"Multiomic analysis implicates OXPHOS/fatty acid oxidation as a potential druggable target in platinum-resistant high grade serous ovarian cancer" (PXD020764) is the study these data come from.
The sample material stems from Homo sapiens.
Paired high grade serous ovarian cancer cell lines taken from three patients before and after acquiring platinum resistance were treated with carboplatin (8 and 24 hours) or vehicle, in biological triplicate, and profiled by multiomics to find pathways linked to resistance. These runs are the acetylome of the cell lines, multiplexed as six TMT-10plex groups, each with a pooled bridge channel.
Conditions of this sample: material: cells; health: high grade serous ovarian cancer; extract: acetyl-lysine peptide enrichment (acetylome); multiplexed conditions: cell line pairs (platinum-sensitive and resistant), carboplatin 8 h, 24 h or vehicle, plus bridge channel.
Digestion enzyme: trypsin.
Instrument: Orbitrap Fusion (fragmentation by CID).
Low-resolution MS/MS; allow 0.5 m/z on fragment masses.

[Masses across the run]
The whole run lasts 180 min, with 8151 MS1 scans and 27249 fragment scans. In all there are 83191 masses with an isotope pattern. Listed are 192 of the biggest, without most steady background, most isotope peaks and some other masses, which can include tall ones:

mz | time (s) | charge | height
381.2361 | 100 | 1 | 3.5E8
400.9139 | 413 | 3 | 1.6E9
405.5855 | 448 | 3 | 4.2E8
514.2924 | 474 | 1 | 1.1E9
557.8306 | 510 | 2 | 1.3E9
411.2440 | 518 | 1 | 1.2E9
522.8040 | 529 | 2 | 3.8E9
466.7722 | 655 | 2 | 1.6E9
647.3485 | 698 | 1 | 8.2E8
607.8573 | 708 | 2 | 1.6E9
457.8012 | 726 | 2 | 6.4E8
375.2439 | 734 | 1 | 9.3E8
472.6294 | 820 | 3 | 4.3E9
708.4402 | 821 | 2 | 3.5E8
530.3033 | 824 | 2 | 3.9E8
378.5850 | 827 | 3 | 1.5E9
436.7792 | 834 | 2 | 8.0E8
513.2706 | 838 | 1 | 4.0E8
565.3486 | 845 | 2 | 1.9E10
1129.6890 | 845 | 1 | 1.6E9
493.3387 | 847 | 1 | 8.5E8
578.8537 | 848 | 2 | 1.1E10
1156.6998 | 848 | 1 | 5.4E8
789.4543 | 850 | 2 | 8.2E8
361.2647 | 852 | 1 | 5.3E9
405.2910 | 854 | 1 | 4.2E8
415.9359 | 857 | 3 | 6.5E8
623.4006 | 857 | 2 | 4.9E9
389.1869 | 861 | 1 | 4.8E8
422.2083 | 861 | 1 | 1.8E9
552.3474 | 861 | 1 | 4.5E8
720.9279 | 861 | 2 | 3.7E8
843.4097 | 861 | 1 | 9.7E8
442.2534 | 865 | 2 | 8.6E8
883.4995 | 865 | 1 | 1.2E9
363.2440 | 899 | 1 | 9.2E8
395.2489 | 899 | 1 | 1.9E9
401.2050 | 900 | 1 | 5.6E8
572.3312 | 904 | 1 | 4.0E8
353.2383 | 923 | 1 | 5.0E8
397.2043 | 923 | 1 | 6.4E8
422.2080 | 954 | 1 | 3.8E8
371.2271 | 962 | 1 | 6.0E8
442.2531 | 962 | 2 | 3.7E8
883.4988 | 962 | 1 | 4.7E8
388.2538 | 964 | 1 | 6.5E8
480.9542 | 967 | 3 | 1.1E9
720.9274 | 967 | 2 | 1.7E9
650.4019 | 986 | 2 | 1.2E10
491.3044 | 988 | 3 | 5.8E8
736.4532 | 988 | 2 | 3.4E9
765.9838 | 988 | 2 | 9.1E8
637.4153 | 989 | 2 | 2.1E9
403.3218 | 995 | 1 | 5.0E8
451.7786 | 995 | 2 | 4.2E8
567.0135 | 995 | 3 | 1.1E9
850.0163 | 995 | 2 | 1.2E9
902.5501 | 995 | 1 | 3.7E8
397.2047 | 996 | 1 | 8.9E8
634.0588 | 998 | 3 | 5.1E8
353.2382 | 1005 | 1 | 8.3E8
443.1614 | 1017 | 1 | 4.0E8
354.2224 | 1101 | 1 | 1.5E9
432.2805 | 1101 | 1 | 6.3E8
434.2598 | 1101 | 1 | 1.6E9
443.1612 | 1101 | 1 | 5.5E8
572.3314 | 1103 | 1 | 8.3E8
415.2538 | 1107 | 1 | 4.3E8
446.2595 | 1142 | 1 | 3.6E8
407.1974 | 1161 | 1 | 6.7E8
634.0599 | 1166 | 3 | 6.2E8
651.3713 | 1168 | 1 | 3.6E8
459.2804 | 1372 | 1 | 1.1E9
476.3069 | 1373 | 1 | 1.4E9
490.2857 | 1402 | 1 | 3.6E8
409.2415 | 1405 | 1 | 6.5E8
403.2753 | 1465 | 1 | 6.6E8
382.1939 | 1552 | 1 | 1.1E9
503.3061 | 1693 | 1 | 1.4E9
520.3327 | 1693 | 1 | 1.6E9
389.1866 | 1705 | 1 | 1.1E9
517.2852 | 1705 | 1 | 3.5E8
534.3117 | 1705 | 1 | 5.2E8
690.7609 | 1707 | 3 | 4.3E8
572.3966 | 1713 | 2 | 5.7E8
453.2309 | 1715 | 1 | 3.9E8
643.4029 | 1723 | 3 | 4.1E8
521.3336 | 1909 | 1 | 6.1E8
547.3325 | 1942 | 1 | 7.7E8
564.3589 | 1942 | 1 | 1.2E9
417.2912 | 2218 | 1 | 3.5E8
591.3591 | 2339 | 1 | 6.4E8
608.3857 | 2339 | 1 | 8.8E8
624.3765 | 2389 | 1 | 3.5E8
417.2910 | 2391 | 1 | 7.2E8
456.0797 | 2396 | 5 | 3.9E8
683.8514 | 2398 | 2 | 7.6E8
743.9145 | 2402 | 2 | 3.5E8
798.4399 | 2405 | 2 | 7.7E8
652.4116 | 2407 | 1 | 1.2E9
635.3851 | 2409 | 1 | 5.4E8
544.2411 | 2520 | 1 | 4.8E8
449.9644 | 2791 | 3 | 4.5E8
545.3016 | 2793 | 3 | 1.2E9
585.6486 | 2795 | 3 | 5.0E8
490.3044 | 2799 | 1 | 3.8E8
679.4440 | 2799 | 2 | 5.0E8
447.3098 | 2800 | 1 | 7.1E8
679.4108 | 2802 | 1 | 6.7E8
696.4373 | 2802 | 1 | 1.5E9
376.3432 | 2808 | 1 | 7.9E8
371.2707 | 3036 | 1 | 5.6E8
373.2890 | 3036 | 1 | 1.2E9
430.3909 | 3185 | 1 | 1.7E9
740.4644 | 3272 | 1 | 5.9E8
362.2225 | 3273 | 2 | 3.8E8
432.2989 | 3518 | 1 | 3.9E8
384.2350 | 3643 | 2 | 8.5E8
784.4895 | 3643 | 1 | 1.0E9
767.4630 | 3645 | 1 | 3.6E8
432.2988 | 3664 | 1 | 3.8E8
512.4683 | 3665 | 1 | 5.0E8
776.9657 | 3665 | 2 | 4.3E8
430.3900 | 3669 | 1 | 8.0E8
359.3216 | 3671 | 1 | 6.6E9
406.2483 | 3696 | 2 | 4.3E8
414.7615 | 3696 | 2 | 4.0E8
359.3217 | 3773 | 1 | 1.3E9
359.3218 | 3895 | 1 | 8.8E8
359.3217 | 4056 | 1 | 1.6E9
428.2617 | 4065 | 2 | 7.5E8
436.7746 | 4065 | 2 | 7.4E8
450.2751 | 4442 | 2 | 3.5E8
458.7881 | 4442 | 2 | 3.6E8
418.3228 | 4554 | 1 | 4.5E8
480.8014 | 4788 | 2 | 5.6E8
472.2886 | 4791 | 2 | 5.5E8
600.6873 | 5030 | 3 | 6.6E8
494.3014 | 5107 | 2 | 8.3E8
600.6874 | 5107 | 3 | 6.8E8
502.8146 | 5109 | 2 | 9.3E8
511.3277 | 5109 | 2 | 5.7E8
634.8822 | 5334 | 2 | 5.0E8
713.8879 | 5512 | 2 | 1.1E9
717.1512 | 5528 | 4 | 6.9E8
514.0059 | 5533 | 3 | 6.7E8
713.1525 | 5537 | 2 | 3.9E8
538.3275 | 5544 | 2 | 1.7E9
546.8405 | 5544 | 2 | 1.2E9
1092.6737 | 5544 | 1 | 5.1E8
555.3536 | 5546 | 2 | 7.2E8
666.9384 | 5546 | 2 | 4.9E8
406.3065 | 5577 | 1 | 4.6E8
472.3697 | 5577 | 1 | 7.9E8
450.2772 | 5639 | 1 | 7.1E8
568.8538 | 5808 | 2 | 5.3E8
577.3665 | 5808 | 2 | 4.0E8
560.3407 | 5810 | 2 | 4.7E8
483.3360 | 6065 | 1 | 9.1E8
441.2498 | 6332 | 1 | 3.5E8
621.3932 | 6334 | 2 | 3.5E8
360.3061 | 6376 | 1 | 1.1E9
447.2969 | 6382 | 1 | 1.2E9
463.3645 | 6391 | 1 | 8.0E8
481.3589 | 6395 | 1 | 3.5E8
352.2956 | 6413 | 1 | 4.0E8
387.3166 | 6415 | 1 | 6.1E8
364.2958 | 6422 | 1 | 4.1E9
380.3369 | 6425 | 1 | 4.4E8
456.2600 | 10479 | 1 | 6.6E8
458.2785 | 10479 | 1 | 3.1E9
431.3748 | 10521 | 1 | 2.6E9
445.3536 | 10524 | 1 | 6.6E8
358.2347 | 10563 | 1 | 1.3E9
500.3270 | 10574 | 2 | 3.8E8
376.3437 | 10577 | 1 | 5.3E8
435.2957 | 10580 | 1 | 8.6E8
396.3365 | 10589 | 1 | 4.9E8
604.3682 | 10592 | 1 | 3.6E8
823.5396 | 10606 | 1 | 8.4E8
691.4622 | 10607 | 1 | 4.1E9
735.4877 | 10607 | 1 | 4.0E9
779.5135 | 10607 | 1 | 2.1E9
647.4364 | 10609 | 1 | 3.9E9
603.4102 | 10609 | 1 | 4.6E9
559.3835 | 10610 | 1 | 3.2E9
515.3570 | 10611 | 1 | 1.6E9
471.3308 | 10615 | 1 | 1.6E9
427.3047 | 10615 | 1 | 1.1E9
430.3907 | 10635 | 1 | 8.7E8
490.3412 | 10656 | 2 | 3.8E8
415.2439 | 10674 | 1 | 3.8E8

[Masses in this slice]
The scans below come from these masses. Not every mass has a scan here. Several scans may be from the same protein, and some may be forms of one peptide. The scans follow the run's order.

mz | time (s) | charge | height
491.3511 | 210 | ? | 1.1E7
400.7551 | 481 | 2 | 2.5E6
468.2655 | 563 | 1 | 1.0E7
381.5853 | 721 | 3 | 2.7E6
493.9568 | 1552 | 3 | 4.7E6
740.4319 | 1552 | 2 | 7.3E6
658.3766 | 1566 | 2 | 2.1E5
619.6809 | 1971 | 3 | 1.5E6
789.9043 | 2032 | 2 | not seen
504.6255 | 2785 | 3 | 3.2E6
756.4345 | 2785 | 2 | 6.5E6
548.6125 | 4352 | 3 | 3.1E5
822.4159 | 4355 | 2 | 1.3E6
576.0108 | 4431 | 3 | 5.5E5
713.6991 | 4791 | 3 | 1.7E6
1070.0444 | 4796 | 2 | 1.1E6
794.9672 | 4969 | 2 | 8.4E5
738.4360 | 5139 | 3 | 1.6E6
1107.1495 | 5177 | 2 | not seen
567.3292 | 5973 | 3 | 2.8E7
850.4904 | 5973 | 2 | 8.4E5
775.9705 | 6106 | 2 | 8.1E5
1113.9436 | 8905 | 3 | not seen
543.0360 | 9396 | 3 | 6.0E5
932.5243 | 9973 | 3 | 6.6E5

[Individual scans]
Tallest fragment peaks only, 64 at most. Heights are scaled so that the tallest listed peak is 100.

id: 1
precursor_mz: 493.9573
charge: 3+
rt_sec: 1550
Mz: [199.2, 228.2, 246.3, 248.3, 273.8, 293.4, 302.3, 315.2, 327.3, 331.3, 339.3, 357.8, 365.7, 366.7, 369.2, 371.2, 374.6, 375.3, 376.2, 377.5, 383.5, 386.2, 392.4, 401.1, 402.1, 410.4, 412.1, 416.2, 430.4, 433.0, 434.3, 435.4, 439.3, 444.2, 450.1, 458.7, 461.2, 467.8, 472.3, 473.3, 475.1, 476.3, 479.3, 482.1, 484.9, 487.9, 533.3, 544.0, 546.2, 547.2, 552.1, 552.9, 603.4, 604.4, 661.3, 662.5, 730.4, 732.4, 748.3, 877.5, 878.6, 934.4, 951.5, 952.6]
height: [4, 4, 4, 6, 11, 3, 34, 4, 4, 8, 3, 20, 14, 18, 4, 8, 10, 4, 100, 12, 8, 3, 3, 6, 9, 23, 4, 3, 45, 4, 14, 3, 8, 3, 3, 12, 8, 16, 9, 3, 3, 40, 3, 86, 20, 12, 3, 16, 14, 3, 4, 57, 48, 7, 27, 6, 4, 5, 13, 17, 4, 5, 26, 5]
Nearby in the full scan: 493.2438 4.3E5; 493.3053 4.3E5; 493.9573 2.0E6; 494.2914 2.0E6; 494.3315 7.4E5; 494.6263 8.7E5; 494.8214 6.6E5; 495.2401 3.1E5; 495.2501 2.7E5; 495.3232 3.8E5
Rank 1: [TMT6plex]-FVGQSEGK[Acetyl]K[TMT6plex]
Confidence: 99%
Runners-up: none found
Assignments:
- 376.2: y1
- 546.2: y2
- 603.4: y3
- 302.3: y3(2+)
- 732.4: y4
- 366.7: y4(2+)
- 410.4: y5(2+)
- 476.3: b2
- 533.3: b3
- 661.3: b4
- 331.3: b4(2+)
- 748.3: b5
- 374.6: b5(2+)
- 877.5: b6
- 439.3: b6(2+)
- 934.4: b7
- 467.8: b7(2+)
- 357.8: y4-18(2+)
- 730.4: b5-18
- 365.7: b5-18(2+)
- 430.4: b6-18(2+)
- 458.7: b7-18(2+)
- 273.8: y2(2+) or y5(3+)
- 544.0: b8-18(2+) or y8-17(2+)
- 487.9: parent-18(3+)
- 547.2: y2+i
- 604.4: y3+i
- 662.5: b4+i
- 878.6: b6+i

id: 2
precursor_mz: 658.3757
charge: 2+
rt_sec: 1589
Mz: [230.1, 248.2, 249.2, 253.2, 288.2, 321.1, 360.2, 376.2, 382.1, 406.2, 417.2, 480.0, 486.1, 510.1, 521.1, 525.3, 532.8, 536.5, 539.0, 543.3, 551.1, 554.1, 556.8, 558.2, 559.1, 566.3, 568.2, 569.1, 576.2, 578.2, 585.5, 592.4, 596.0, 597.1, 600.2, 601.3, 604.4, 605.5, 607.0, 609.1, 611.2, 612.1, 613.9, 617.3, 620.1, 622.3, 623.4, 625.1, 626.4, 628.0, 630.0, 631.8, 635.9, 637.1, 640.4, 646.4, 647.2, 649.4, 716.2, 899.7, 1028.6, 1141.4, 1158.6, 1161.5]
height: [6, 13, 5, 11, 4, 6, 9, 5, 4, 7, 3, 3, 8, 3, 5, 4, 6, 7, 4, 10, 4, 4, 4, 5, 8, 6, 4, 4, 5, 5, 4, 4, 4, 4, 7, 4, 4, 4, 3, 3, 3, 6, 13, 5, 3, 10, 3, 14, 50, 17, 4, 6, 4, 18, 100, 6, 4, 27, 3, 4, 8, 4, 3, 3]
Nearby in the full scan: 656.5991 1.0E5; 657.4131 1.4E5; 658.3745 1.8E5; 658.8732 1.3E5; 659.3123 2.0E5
Rank 1: [TMT6plex]-LQEK[Acetyl]EELR
Confidence: 90%
Runners-up: none found
Assignments:
- 288.2: y2
- 417.2: y3
- 899.7: b5
- 1028.6: b6
- 649.4: parent-18(2+)

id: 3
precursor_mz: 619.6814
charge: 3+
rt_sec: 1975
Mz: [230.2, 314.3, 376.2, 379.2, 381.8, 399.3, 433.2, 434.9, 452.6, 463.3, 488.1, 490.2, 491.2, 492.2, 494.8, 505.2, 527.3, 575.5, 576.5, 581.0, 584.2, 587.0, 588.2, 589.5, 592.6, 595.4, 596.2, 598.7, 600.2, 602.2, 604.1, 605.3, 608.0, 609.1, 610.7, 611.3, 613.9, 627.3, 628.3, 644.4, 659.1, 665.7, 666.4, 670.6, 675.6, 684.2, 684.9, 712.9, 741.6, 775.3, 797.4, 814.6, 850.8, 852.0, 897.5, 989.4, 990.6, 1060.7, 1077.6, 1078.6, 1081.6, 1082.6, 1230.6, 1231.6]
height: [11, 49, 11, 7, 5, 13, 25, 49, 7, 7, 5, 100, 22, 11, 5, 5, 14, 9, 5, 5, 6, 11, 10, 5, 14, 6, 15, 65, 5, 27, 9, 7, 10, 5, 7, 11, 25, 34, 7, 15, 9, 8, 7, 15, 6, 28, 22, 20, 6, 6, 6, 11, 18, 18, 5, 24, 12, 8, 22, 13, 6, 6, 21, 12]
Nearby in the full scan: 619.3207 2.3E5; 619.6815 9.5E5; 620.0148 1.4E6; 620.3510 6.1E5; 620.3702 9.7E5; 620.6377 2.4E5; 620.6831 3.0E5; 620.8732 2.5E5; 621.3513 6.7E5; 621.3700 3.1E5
Rank 1: [TMT6plex]-PAEFTVDAK[Acetyl]HGGK[TMT6plex]
Confidence: 99%
Runners-up: none found
Assignments:
- 376.2: y1
- 433.2: y2
- 490.2: y3
- 627.3: y4
- 314.3: y4(2+)
- 797.4: y5
- 399.3: y5(2+)
- 434.9: y6(2+)
- 1082.6: y8
- 592.6: y9(2+)
- 665.7: y10(2+)
- 527.3: b3
- 775.3: b5
- 989.4: b7
- 1230.6: b9
- 684.2: b10(2+)
- 712.9: b11(2+)
- 741.6: b12(2+)
- 613.9: parent-18(3+)
- 491.2: y3+i
- 628.3: y4+i
- 990.6: b7+i
- 1231.6: b9+i

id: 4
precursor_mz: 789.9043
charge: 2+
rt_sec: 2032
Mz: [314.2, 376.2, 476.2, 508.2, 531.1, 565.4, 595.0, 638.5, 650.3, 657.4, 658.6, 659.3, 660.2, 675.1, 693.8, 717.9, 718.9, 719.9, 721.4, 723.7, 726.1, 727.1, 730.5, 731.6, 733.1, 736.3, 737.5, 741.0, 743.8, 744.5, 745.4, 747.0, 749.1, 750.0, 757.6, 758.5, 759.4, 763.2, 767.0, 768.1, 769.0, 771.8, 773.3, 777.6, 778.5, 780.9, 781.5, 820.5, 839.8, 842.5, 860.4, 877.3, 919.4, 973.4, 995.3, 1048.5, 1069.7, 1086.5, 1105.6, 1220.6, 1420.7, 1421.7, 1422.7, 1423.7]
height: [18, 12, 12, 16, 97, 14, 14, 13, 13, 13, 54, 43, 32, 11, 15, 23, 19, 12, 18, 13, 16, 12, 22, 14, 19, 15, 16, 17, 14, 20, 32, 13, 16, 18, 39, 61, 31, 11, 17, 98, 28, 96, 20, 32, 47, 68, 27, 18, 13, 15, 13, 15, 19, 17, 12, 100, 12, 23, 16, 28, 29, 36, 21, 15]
Rank 1: [TMT6plex]-EGDEVTLIC[Carbamidomethyl]SAR
Confidence: 99%
Runners-up: none found
Assignments:
- 820.5: y7
- 919.4: y8
- 1048.5: y9
- 1220.6: y11
- 531.1: b3
- 860.4: b6
- 973.4: b7
- 1086.5: b8
- 842.5: b6-18
- 780.9: parent-18(2+)

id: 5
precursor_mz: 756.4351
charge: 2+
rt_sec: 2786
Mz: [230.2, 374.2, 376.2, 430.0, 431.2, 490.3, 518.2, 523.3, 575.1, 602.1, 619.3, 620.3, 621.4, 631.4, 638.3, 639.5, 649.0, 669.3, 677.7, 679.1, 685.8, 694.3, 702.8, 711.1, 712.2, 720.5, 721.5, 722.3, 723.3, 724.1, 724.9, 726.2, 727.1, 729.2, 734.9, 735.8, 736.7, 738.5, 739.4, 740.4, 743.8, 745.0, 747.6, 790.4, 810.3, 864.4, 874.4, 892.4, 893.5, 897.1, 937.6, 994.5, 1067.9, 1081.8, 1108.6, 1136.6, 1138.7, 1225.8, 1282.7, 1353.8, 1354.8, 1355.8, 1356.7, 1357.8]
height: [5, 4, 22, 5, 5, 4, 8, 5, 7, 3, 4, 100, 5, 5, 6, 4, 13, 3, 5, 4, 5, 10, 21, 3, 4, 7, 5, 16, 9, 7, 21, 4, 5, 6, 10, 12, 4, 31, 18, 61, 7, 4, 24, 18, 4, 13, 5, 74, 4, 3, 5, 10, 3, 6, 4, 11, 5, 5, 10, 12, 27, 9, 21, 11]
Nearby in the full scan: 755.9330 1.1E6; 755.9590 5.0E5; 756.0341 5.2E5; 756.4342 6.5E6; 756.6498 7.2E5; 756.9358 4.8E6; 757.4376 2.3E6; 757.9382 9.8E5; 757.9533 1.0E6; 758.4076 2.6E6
Rank 1: [TMT6plex]-GSGSGFK[Acetyl]PFK[TMT6plex]
Confidence: 99%
Runners-up: none found
Assignments:
- 376.2: y1
- 523.3: y2
- 620.3: y3
- 790.4: y4
- 937.6: y5
- 994.5: y6
- 1138.7: y8
- 1225.8: y9
- 374.2: b2
- 431.2: b3
- 518.2: b4
- 575.1: b5
- 722.3: b6
- 892.4: b7
- 1136.6: b9
- 874.4: b7-18
- 490.3: a4
- 864.4: a7
- 1108.6: a9
- 747.6: parent-18(2+)
- 621.4: y3+i
- 723.3: b6+i
- 893.5: b7+i

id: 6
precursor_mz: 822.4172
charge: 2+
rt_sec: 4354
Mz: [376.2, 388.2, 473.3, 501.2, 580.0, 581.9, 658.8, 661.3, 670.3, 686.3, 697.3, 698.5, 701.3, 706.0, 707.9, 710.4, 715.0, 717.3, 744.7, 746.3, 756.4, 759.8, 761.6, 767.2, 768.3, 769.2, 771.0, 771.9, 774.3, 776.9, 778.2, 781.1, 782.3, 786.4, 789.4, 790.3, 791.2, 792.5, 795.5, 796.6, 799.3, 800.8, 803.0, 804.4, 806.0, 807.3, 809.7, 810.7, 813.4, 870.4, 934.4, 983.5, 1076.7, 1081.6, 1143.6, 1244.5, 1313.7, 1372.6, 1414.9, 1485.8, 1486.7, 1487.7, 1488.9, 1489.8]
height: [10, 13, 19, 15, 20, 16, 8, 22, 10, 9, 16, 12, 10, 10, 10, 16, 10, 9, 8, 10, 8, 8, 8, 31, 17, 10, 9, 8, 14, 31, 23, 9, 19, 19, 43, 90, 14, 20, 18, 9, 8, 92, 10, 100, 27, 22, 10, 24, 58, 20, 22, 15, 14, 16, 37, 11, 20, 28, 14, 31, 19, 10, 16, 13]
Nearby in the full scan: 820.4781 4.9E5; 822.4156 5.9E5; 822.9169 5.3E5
Rank 1: [TMT6plex]-TGIC[Carbamidomethyl]IC[Carbamidomethyl]FYQPR
Confidence: 99%
Runners-up: none found
Assignments:
- 710.4: y5
- 870.4: y6
- 983.5: y7
- 1143.6: y8
- 1313.7: y10
- 388.2: b2
- 501.2: b3
- 661.3: b4
- 774.3: b5
- 934.4: b6
- 1081.6: b7
- 1244.5: b8
- 1372.6: b9
- 756.4: b5-18
- 473.3: a3
- 813.4: parent-18(2+)

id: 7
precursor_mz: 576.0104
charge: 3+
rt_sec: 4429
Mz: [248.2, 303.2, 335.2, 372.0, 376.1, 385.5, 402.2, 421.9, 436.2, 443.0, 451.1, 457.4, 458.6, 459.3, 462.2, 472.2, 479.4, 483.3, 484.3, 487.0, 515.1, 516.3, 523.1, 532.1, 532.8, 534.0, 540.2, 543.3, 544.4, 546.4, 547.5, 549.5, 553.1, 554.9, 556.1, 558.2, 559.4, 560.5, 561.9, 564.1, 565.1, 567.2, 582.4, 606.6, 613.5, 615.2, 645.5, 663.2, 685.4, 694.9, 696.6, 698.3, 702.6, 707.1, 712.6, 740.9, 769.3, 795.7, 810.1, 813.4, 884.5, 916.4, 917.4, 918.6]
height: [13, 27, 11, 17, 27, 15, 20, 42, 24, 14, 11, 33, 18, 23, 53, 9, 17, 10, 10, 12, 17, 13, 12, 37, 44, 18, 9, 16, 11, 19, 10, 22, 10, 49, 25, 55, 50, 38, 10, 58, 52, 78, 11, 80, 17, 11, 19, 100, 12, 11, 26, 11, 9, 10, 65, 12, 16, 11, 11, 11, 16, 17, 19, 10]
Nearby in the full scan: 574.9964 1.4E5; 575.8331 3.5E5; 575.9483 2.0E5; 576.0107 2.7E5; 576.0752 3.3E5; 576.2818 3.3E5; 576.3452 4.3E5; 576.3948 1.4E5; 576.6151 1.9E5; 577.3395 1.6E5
Rank 1: [TMT6plex]-SAVQQVAQK[Acetyl]LVQR
Confidence: 99%
Runners-up: none found
Assignments:
- 303.2: y2
- 402.2: y3
- 685.4: y5
- 813.4: y6
- 884.5: y7
- 443.0: y7(2+)
- 421.9: b6(2+)
- 457.4: b7(2+)
- 606.6: b9(2+)
- 663.2: b10(2+)
- 712.6: b11(2+)
- 459.3: a3

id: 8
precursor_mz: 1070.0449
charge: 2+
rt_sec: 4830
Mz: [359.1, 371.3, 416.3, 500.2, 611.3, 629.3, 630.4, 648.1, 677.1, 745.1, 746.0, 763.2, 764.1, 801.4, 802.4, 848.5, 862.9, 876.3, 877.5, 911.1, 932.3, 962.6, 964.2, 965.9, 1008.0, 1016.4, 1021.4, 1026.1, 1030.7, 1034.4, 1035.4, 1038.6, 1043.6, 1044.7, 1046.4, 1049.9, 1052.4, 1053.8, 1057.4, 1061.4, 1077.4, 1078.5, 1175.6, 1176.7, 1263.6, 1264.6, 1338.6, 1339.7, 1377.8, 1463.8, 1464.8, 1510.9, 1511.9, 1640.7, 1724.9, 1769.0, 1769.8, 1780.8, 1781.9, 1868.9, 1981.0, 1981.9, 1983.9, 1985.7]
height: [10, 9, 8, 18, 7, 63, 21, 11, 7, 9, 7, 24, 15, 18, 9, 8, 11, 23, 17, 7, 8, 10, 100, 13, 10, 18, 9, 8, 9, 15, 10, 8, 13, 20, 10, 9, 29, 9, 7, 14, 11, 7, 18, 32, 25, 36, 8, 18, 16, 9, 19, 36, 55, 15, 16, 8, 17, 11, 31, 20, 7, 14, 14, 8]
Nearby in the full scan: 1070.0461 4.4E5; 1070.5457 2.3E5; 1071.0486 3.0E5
Rank 1: [TMT6plex]-EGPYSISVLYGDEEVPR
Confidence: 99%
Runners-up: none found
Assignments:
- 371.3: y3
- 500.2: y4
- 629.3: y5
- 801.4: y7
- 964.2: y8
- 1077.4: y9
- 1176.7: y10
- 1263.6: y11
- 1463.8: y13
- 1780.8: y16
- 359.1: b1
- 416.3: b2
- 763.2: b5
- 876.3: b6
- 1175.6: b9
- 1338.6: b10
- 1510.9: b12
- 1769.0: b14
- 611.3: y5-18
- 745.1: b5-18
- 1044.7: b8-18
- 1377.8: b11-18
- 848.5: a6
- 630.4: y5+i
- 764.1: b5+i
- 802.4: y7+i
- 1078.5: y9+i

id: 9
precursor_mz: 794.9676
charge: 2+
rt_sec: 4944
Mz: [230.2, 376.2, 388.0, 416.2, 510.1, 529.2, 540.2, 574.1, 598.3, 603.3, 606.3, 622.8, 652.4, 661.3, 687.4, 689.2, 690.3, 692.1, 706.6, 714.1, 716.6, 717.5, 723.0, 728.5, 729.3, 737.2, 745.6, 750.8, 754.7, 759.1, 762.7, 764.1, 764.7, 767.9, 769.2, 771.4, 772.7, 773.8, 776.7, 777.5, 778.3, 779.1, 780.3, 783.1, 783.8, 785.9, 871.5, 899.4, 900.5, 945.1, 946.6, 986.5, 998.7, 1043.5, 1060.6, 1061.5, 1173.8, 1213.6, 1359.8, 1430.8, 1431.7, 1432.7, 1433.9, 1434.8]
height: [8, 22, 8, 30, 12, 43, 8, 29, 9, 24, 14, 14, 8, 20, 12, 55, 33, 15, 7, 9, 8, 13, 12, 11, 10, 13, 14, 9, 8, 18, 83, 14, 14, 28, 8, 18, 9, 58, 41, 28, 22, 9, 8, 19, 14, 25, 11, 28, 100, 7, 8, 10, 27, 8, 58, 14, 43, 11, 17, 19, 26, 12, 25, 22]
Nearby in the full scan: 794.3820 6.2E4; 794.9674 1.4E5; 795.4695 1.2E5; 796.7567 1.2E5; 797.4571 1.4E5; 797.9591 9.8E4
Rank 1: [TMT6plex]-WLC[Carbamidomethyl]PLSGK[Acetyl]K[TMT6plex]
Confidence: 99%
Runners-up: none found
Assignments:
- 376.2: y1
- 603.3: y3
- 900.5: y6
- 1060.6: y7
- 1173.8: y8
- 416.2: b1
- 529.2: b2
- 689.2: b3
- 899.4: b5
- 986.5: b6
- 1213.6: b8
- 769.2: b4-17
- 661.3: a3
- 785.9: parent-18(2+)
- 1061.5: y7+i

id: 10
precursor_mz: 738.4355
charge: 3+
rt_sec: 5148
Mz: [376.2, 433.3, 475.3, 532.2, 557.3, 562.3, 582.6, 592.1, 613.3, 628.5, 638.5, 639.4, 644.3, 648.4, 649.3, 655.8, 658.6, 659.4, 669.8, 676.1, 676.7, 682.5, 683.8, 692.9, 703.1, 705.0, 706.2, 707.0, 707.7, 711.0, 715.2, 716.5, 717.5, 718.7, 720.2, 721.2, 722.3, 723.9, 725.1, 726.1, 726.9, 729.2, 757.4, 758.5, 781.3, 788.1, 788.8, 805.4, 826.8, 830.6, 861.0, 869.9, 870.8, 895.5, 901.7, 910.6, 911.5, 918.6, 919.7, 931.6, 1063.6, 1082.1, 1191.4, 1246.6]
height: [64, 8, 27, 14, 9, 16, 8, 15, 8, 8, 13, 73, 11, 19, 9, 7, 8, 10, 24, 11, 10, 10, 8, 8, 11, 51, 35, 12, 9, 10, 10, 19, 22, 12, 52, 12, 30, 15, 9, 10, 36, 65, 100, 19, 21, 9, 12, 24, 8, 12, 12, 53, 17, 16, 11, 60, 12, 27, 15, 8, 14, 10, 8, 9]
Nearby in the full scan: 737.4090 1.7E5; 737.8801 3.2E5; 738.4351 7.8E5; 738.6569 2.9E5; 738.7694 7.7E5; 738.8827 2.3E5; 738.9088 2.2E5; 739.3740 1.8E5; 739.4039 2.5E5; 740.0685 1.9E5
Rank 1: [TMT6plex]-ANASAIPGK[Acetyl]TILENSVK[TMT6plex]
Confidence: 99%
Runners-up: none found
Assignments:
- 376.2: y1
- 475.3: y2
- 562.3: y3
- 805.4: y5
- 918.6: y6
- 729.2: y11(2+)
- 644.3: b5
- 757.4: b6
- 592.1: b10(2+)
- 648.4: b11(2+)
- 705.0: b12(2+)
- 826.8: b14(2+)
- 869.9: b15(2+)
- 658.6: y4-18
- 659.4: y4-17
- 1063.6: b9-18
- 639.4: b11-18(2+)
- 861.0: b15-18(2+)
- 910.6: b16-18(2+)
- 758.5: b6+i

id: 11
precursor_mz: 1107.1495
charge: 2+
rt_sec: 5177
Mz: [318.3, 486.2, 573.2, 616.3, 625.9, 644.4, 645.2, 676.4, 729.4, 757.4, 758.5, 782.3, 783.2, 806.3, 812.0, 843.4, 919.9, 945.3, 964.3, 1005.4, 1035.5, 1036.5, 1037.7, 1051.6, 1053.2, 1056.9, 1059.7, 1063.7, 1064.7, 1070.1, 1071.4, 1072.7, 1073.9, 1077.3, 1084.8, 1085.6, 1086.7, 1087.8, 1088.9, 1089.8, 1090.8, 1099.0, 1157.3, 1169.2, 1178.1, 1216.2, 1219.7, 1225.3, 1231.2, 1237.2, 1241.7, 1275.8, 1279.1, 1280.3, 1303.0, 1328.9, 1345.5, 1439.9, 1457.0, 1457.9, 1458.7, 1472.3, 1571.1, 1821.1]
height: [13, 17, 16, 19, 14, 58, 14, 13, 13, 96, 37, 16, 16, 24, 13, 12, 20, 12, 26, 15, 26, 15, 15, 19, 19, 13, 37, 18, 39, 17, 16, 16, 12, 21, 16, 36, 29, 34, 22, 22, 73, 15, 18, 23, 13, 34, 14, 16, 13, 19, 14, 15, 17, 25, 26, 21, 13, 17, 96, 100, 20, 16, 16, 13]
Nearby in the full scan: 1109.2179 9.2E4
Rank 1: [TMT6plex]-ANASAIPGK[Acetyl]TILENSVK[TMT6plex]
Confidence: 90%
Runners-up: none found
Assignments:
- 676.4: y4
- 1303.0: y9
- 1457.0: y11
- 486.2: b3
- 573.2: b4
- 644.4: b5
- 757.4: b6
- 1439.9: y11-17
- 1063.7: b9-18
- 1064.7: b9-17
- 1821.1: b16-17
- 616.3: a5
- 729.4: y11(2+) or a6
- 1099.0: parent-17(2+)
- 645.2: b5+i
- 758.5: b6+i
- 1457.9: y11+i

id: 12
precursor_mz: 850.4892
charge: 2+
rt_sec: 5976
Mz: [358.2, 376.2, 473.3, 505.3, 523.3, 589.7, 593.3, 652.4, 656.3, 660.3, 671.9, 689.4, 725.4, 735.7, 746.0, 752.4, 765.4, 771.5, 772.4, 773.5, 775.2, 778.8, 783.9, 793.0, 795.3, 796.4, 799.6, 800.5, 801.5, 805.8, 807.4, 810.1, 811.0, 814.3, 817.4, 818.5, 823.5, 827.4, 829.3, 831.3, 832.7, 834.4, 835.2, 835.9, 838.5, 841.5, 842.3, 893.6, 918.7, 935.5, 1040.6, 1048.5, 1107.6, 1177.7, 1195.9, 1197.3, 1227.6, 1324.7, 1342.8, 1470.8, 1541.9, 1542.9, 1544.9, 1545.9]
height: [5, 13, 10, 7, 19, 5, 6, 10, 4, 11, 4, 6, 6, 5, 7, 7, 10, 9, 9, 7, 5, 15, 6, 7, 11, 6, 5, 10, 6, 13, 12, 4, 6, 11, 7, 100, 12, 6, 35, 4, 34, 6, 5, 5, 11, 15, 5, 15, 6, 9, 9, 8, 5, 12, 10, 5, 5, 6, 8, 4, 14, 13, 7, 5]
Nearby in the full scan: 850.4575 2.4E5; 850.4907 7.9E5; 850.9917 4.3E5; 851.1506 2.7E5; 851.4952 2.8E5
Rank 1: [TMT6plex]-QFFLQFHFK[TMT6plex]
Confidence: 99%
Runners-up: none found
Assignments:
- 376.2: y1
- 523.3: y2
- 660.3: y3
- 807.4: y4
- 935.5: y5
- 1048.5: y6
- 1195.9: y7
- 1342.8: y8
- 671.9: y8(2+)
- 652.4: b3
- 765.4: b4
- 893.6: b5
- 1040.6: b6
- 1177.7: b7
- 1324.7: b8
- 841.5: parent-18(2+)

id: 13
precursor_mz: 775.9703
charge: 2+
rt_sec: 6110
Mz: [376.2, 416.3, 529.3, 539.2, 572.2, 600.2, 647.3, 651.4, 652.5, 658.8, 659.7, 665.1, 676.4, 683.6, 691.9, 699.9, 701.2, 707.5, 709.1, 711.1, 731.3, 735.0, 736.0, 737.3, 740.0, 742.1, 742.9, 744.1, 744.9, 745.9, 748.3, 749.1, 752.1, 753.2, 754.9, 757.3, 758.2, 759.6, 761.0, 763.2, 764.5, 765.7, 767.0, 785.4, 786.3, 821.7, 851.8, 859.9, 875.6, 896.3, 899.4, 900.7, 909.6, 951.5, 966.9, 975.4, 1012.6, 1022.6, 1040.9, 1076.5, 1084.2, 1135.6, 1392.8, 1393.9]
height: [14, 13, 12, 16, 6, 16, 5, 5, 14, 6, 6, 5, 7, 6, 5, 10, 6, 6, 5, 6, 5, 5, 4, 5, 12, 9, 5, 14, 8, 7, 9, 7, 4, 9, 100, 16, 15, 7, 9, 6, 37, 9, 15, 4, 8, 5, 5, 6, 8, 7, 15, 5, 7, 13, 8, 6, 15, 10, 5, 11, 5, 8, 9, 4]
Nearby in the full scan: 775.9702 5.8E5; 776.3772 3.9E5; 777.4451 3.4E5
Rank 1: [TMT6plex]-GELAWIIYK[TMT6plex]
Confidence: 99%
Runners-up: none found
Assignments:
- 376.2: y1
- 539.2: y2
- 652.5: y3
- 951.5: y5
- 1022.6: y6
- 1135.6: y7
- 416.3: b2
- 529.3: b3
- 600.2: b4
- 786.3: b5
- 899.4: b6
- 1012.6: b7
- 572.2: a4
- 767.0: parent-18(2+)

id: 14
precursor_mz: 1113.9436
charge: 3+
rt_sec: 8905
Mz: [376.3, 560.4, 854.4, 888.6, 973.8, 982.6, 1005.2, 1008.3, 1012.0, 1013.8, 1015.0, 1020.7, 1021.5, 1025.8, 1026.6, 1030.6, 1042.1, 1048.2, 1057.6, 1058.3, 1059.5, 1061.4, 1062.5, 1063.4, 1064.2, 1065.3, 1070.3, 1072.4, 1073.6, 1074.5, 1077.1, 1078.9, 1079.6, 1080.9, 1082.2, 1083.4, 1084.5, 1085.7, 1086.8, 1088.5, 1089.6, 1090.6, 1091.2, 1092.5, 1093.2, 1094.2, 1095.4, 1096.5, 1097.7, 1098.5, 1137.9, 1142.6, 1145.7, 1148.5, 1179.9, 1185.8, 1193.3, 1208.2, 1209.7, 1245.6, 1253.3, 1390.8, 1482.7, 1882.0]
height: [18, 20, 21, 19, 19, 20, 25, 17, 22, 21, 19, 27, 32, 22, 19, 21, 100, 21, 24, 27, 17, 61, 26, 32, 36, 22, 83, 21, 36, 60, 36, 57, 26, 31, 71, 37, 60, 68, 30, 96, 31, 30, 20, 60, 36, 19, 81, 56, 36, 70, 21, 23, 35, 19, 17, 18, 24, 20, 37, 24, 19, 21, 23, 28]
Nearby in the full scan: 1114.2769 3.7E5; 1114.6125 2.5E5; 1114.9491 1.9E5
Rank 1: [TMT6plex]-QAQILASEAEK[Acetyl]AEQINQAAGEASAVLAK[TMT6plex]
Confidence: 90%
Runners-up: none found
Assignments:
- 376.3: y1
- 560.4: y3
- 888.6: y7
- 1074.5: y9
- 1145.7: y10
- 854.4: b6
- 1070.3: b8
- 1882.0: b15
- 1098.5: b18(2+)
- 1390.8: b25(2+)
- 1057.6: y9-17
- 1482.7: b27(2+) or y27-18(2+)

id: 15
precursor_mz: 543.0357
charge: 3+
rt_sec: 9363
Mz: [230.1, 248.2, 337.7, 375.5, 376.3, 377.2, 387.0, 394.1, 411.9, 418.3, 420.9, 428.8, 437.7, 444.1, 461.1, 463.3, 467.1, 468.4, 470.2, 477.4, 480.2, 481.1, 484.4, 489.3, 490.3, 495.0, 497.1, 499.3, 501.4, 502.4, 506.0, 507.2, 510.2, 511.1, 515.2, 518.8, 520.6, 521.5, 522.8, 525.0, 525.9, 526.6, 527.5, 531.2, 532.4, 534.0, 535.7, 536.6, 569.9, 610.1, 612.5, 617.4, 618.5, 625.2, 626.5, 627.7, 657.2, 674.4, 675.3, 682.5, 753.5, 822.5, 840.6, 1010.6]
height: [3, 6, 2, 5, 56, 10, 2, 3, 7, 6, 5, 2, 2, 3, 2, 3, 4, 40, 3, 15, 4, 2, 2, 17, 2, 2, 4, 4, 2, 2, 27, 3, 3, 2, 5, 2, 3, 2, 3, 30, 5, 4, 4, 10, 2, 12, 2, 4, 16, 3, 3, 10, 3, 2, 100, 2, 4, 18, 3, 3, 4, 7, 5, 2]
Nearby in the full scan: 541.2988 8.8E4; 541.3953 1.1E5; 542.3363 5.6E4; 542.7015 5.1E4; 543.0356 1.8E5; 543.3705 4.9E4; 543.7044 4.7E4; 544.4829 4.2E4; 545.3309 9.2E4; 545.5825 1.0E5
Rank 1: [TMT6plex]-LLIIASIGQLK[TMT6plex]
Confidence: 99%
Runners-up: none found
Assignments:
- 376.3: y1
- 489.3: y2
- 617.4: y3
- 674.4: y4
- 437.7: y6(2+)
- 682.5: b4
- 753.5: b5
- 840.6: b6
- 477.4: b7(2+)
- 1010.6: b8
- 506.0: b8(2+)
- 569.9: b9(2+)
- 626.5: b10(2+)
- 822.5: b6-18
- 468.4: b7-18(2+)
- 377.2: y1+i
- 490.3: y2+i
- 618.5: y3+i
- 675.3: y4+i

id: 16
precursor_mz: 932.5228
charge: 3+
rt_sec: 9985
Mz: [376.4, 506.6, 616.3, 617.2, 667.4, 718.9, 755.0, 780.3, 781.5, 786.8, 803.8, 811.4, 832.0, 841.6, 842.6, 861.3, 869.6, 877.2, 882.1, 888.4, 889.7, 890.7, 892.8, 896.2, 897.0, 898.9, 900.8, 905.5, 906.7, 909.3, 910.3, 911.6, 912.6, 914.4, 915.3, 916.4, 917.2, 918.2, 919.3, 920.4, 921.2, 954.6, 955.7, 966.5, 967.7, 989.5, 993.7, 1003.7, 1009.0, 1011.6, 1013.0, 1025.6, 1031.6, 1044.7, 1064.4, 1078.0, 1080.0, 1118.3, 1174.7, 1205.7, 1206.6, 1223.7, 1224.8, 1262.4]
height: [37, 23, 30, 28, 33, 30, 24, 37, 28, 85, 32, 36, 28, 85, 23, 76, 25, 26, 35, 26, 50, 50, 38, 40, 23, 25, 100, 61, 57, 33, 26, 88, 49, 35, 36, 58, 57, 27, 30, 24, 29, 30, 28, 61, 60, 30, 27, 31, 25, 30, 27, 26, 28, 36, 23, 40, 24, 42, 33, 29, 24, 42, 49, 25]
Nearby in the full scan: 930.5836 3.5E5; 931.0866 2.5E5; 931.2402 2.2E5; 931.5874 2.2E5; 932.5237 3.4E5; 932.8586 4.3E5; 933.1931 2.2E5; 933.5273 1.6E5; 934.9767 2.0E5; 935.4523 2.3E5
Rank 1: not identified

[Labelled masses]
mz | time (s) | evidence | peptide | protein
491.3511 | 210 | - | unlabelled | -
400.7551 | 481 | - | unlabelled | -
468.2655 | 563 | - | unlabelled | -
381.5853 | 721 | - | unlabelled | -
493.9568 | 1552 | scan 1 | [TMT6plex]-FVGQSEGK[Acetyl]K[TMT6plex] | SLTM
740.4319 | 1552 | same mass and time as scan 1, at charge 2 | [TMT6plex]-FVGQSEGK[Acetyl]K[TMT6plex] | SLTM
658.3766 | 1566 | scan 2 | [TMT6plex]-LQEK[Acetyl]EELR | LMNB1 (or a close relative)
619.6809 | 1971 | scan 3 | [TMT6plex]-PAEFTVDAK[Acetyl]HGGK[TMT6plex] | FLNA
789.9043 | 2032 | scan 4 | [TMT6plex]-EGDEVTLIC[Carbamidomethyl]SAR | BCAM
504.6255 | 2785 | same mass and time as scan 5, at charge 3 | [TMT6plex]-GSGSGFK[Acetyl]PFK[TMT6plex] | SLTM
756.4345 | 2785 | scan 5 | [TMT6plex]-GSGSGFK[Acetyl]PFK[TMT6plex] | SLTM
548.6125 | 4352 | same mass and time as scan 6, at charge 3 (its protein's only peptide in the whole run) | [TMT6plex]-TGIC[Carbamidomethyl]IC[Carbamidomethyl]FYQPR | DDX50 (rests on one peptide)
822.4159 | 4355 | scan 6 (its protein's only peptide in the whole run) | [TMT6plex]-TGIC[Carbamidomethyl]IC[Carbamidomethyl]FYQPR | DDX50 (rests on one peptide)
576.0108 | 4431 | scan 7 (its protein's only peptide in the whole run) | [TMT6plex]-SAVQQVAQK[Acetyl]LVQR | ZBTB11 (rests on one peptide)
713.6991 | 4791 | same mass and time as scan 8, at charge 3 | [TMT6plex]-EGPYSISVLYGDEEVPR | FLNA
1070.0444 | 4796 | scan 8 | [TMT6plex]-EGPYSISVLYGDEEVPR | FLNA
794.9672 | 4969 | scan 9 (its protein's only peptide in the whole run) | [TMT6plex]-WLC[Carbamidomethyl]PLSGK[Acetyl]K[TMT6plex] | SRRT (rests on one peptide)
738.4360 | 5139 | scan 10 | [TMT6plex]-ANASAIPGK[Acetyl]TILENSVK[TMT6plex] | PHIP
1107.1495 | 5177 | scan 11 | [TMT6plex]-ANASAIPGK[Acetyl]TILENSVK[TMT6plex] | PHIP
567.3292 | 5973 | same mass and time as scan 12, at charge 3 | [TMT6plex]-QFFLQFHFK[TMT6plex] | SF3A2
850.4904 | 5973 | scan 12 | [TMT6plex]-QFFLQFHFK[TMT6plex] | SF3A2
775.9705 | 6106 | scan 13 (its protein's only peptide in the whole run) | [TMT6plex]-GELAWIIYK[TMT6plex] | UTP6 (rests on one peptide)
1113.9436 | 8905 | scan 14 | [TMT6plex]-QAQILASEAEK[Acetyl]AEQINQAAGEASAVLAK[TMT6plex] | STOML2
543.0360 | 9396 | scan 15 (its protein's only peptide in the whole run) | [TMT6plex]-LLIIASIGQLK[TMT6plex] | TBCE (rests on one peptide)
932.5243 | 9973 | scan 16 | unlabelled | -

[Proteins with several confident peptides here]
- Scans 1 and 5: 2 peptides of SAFB-like transcription modulator (SLTM, Q9NWH9). These scans cover residues 796-804 and 1018-1027 of its 1034 residues.
- Scans 3 and 8: 2 peptides of Filamin-A (FLNA, P21333). These scans cover residues 692-704 and 1516-1532 of its 2647 residues.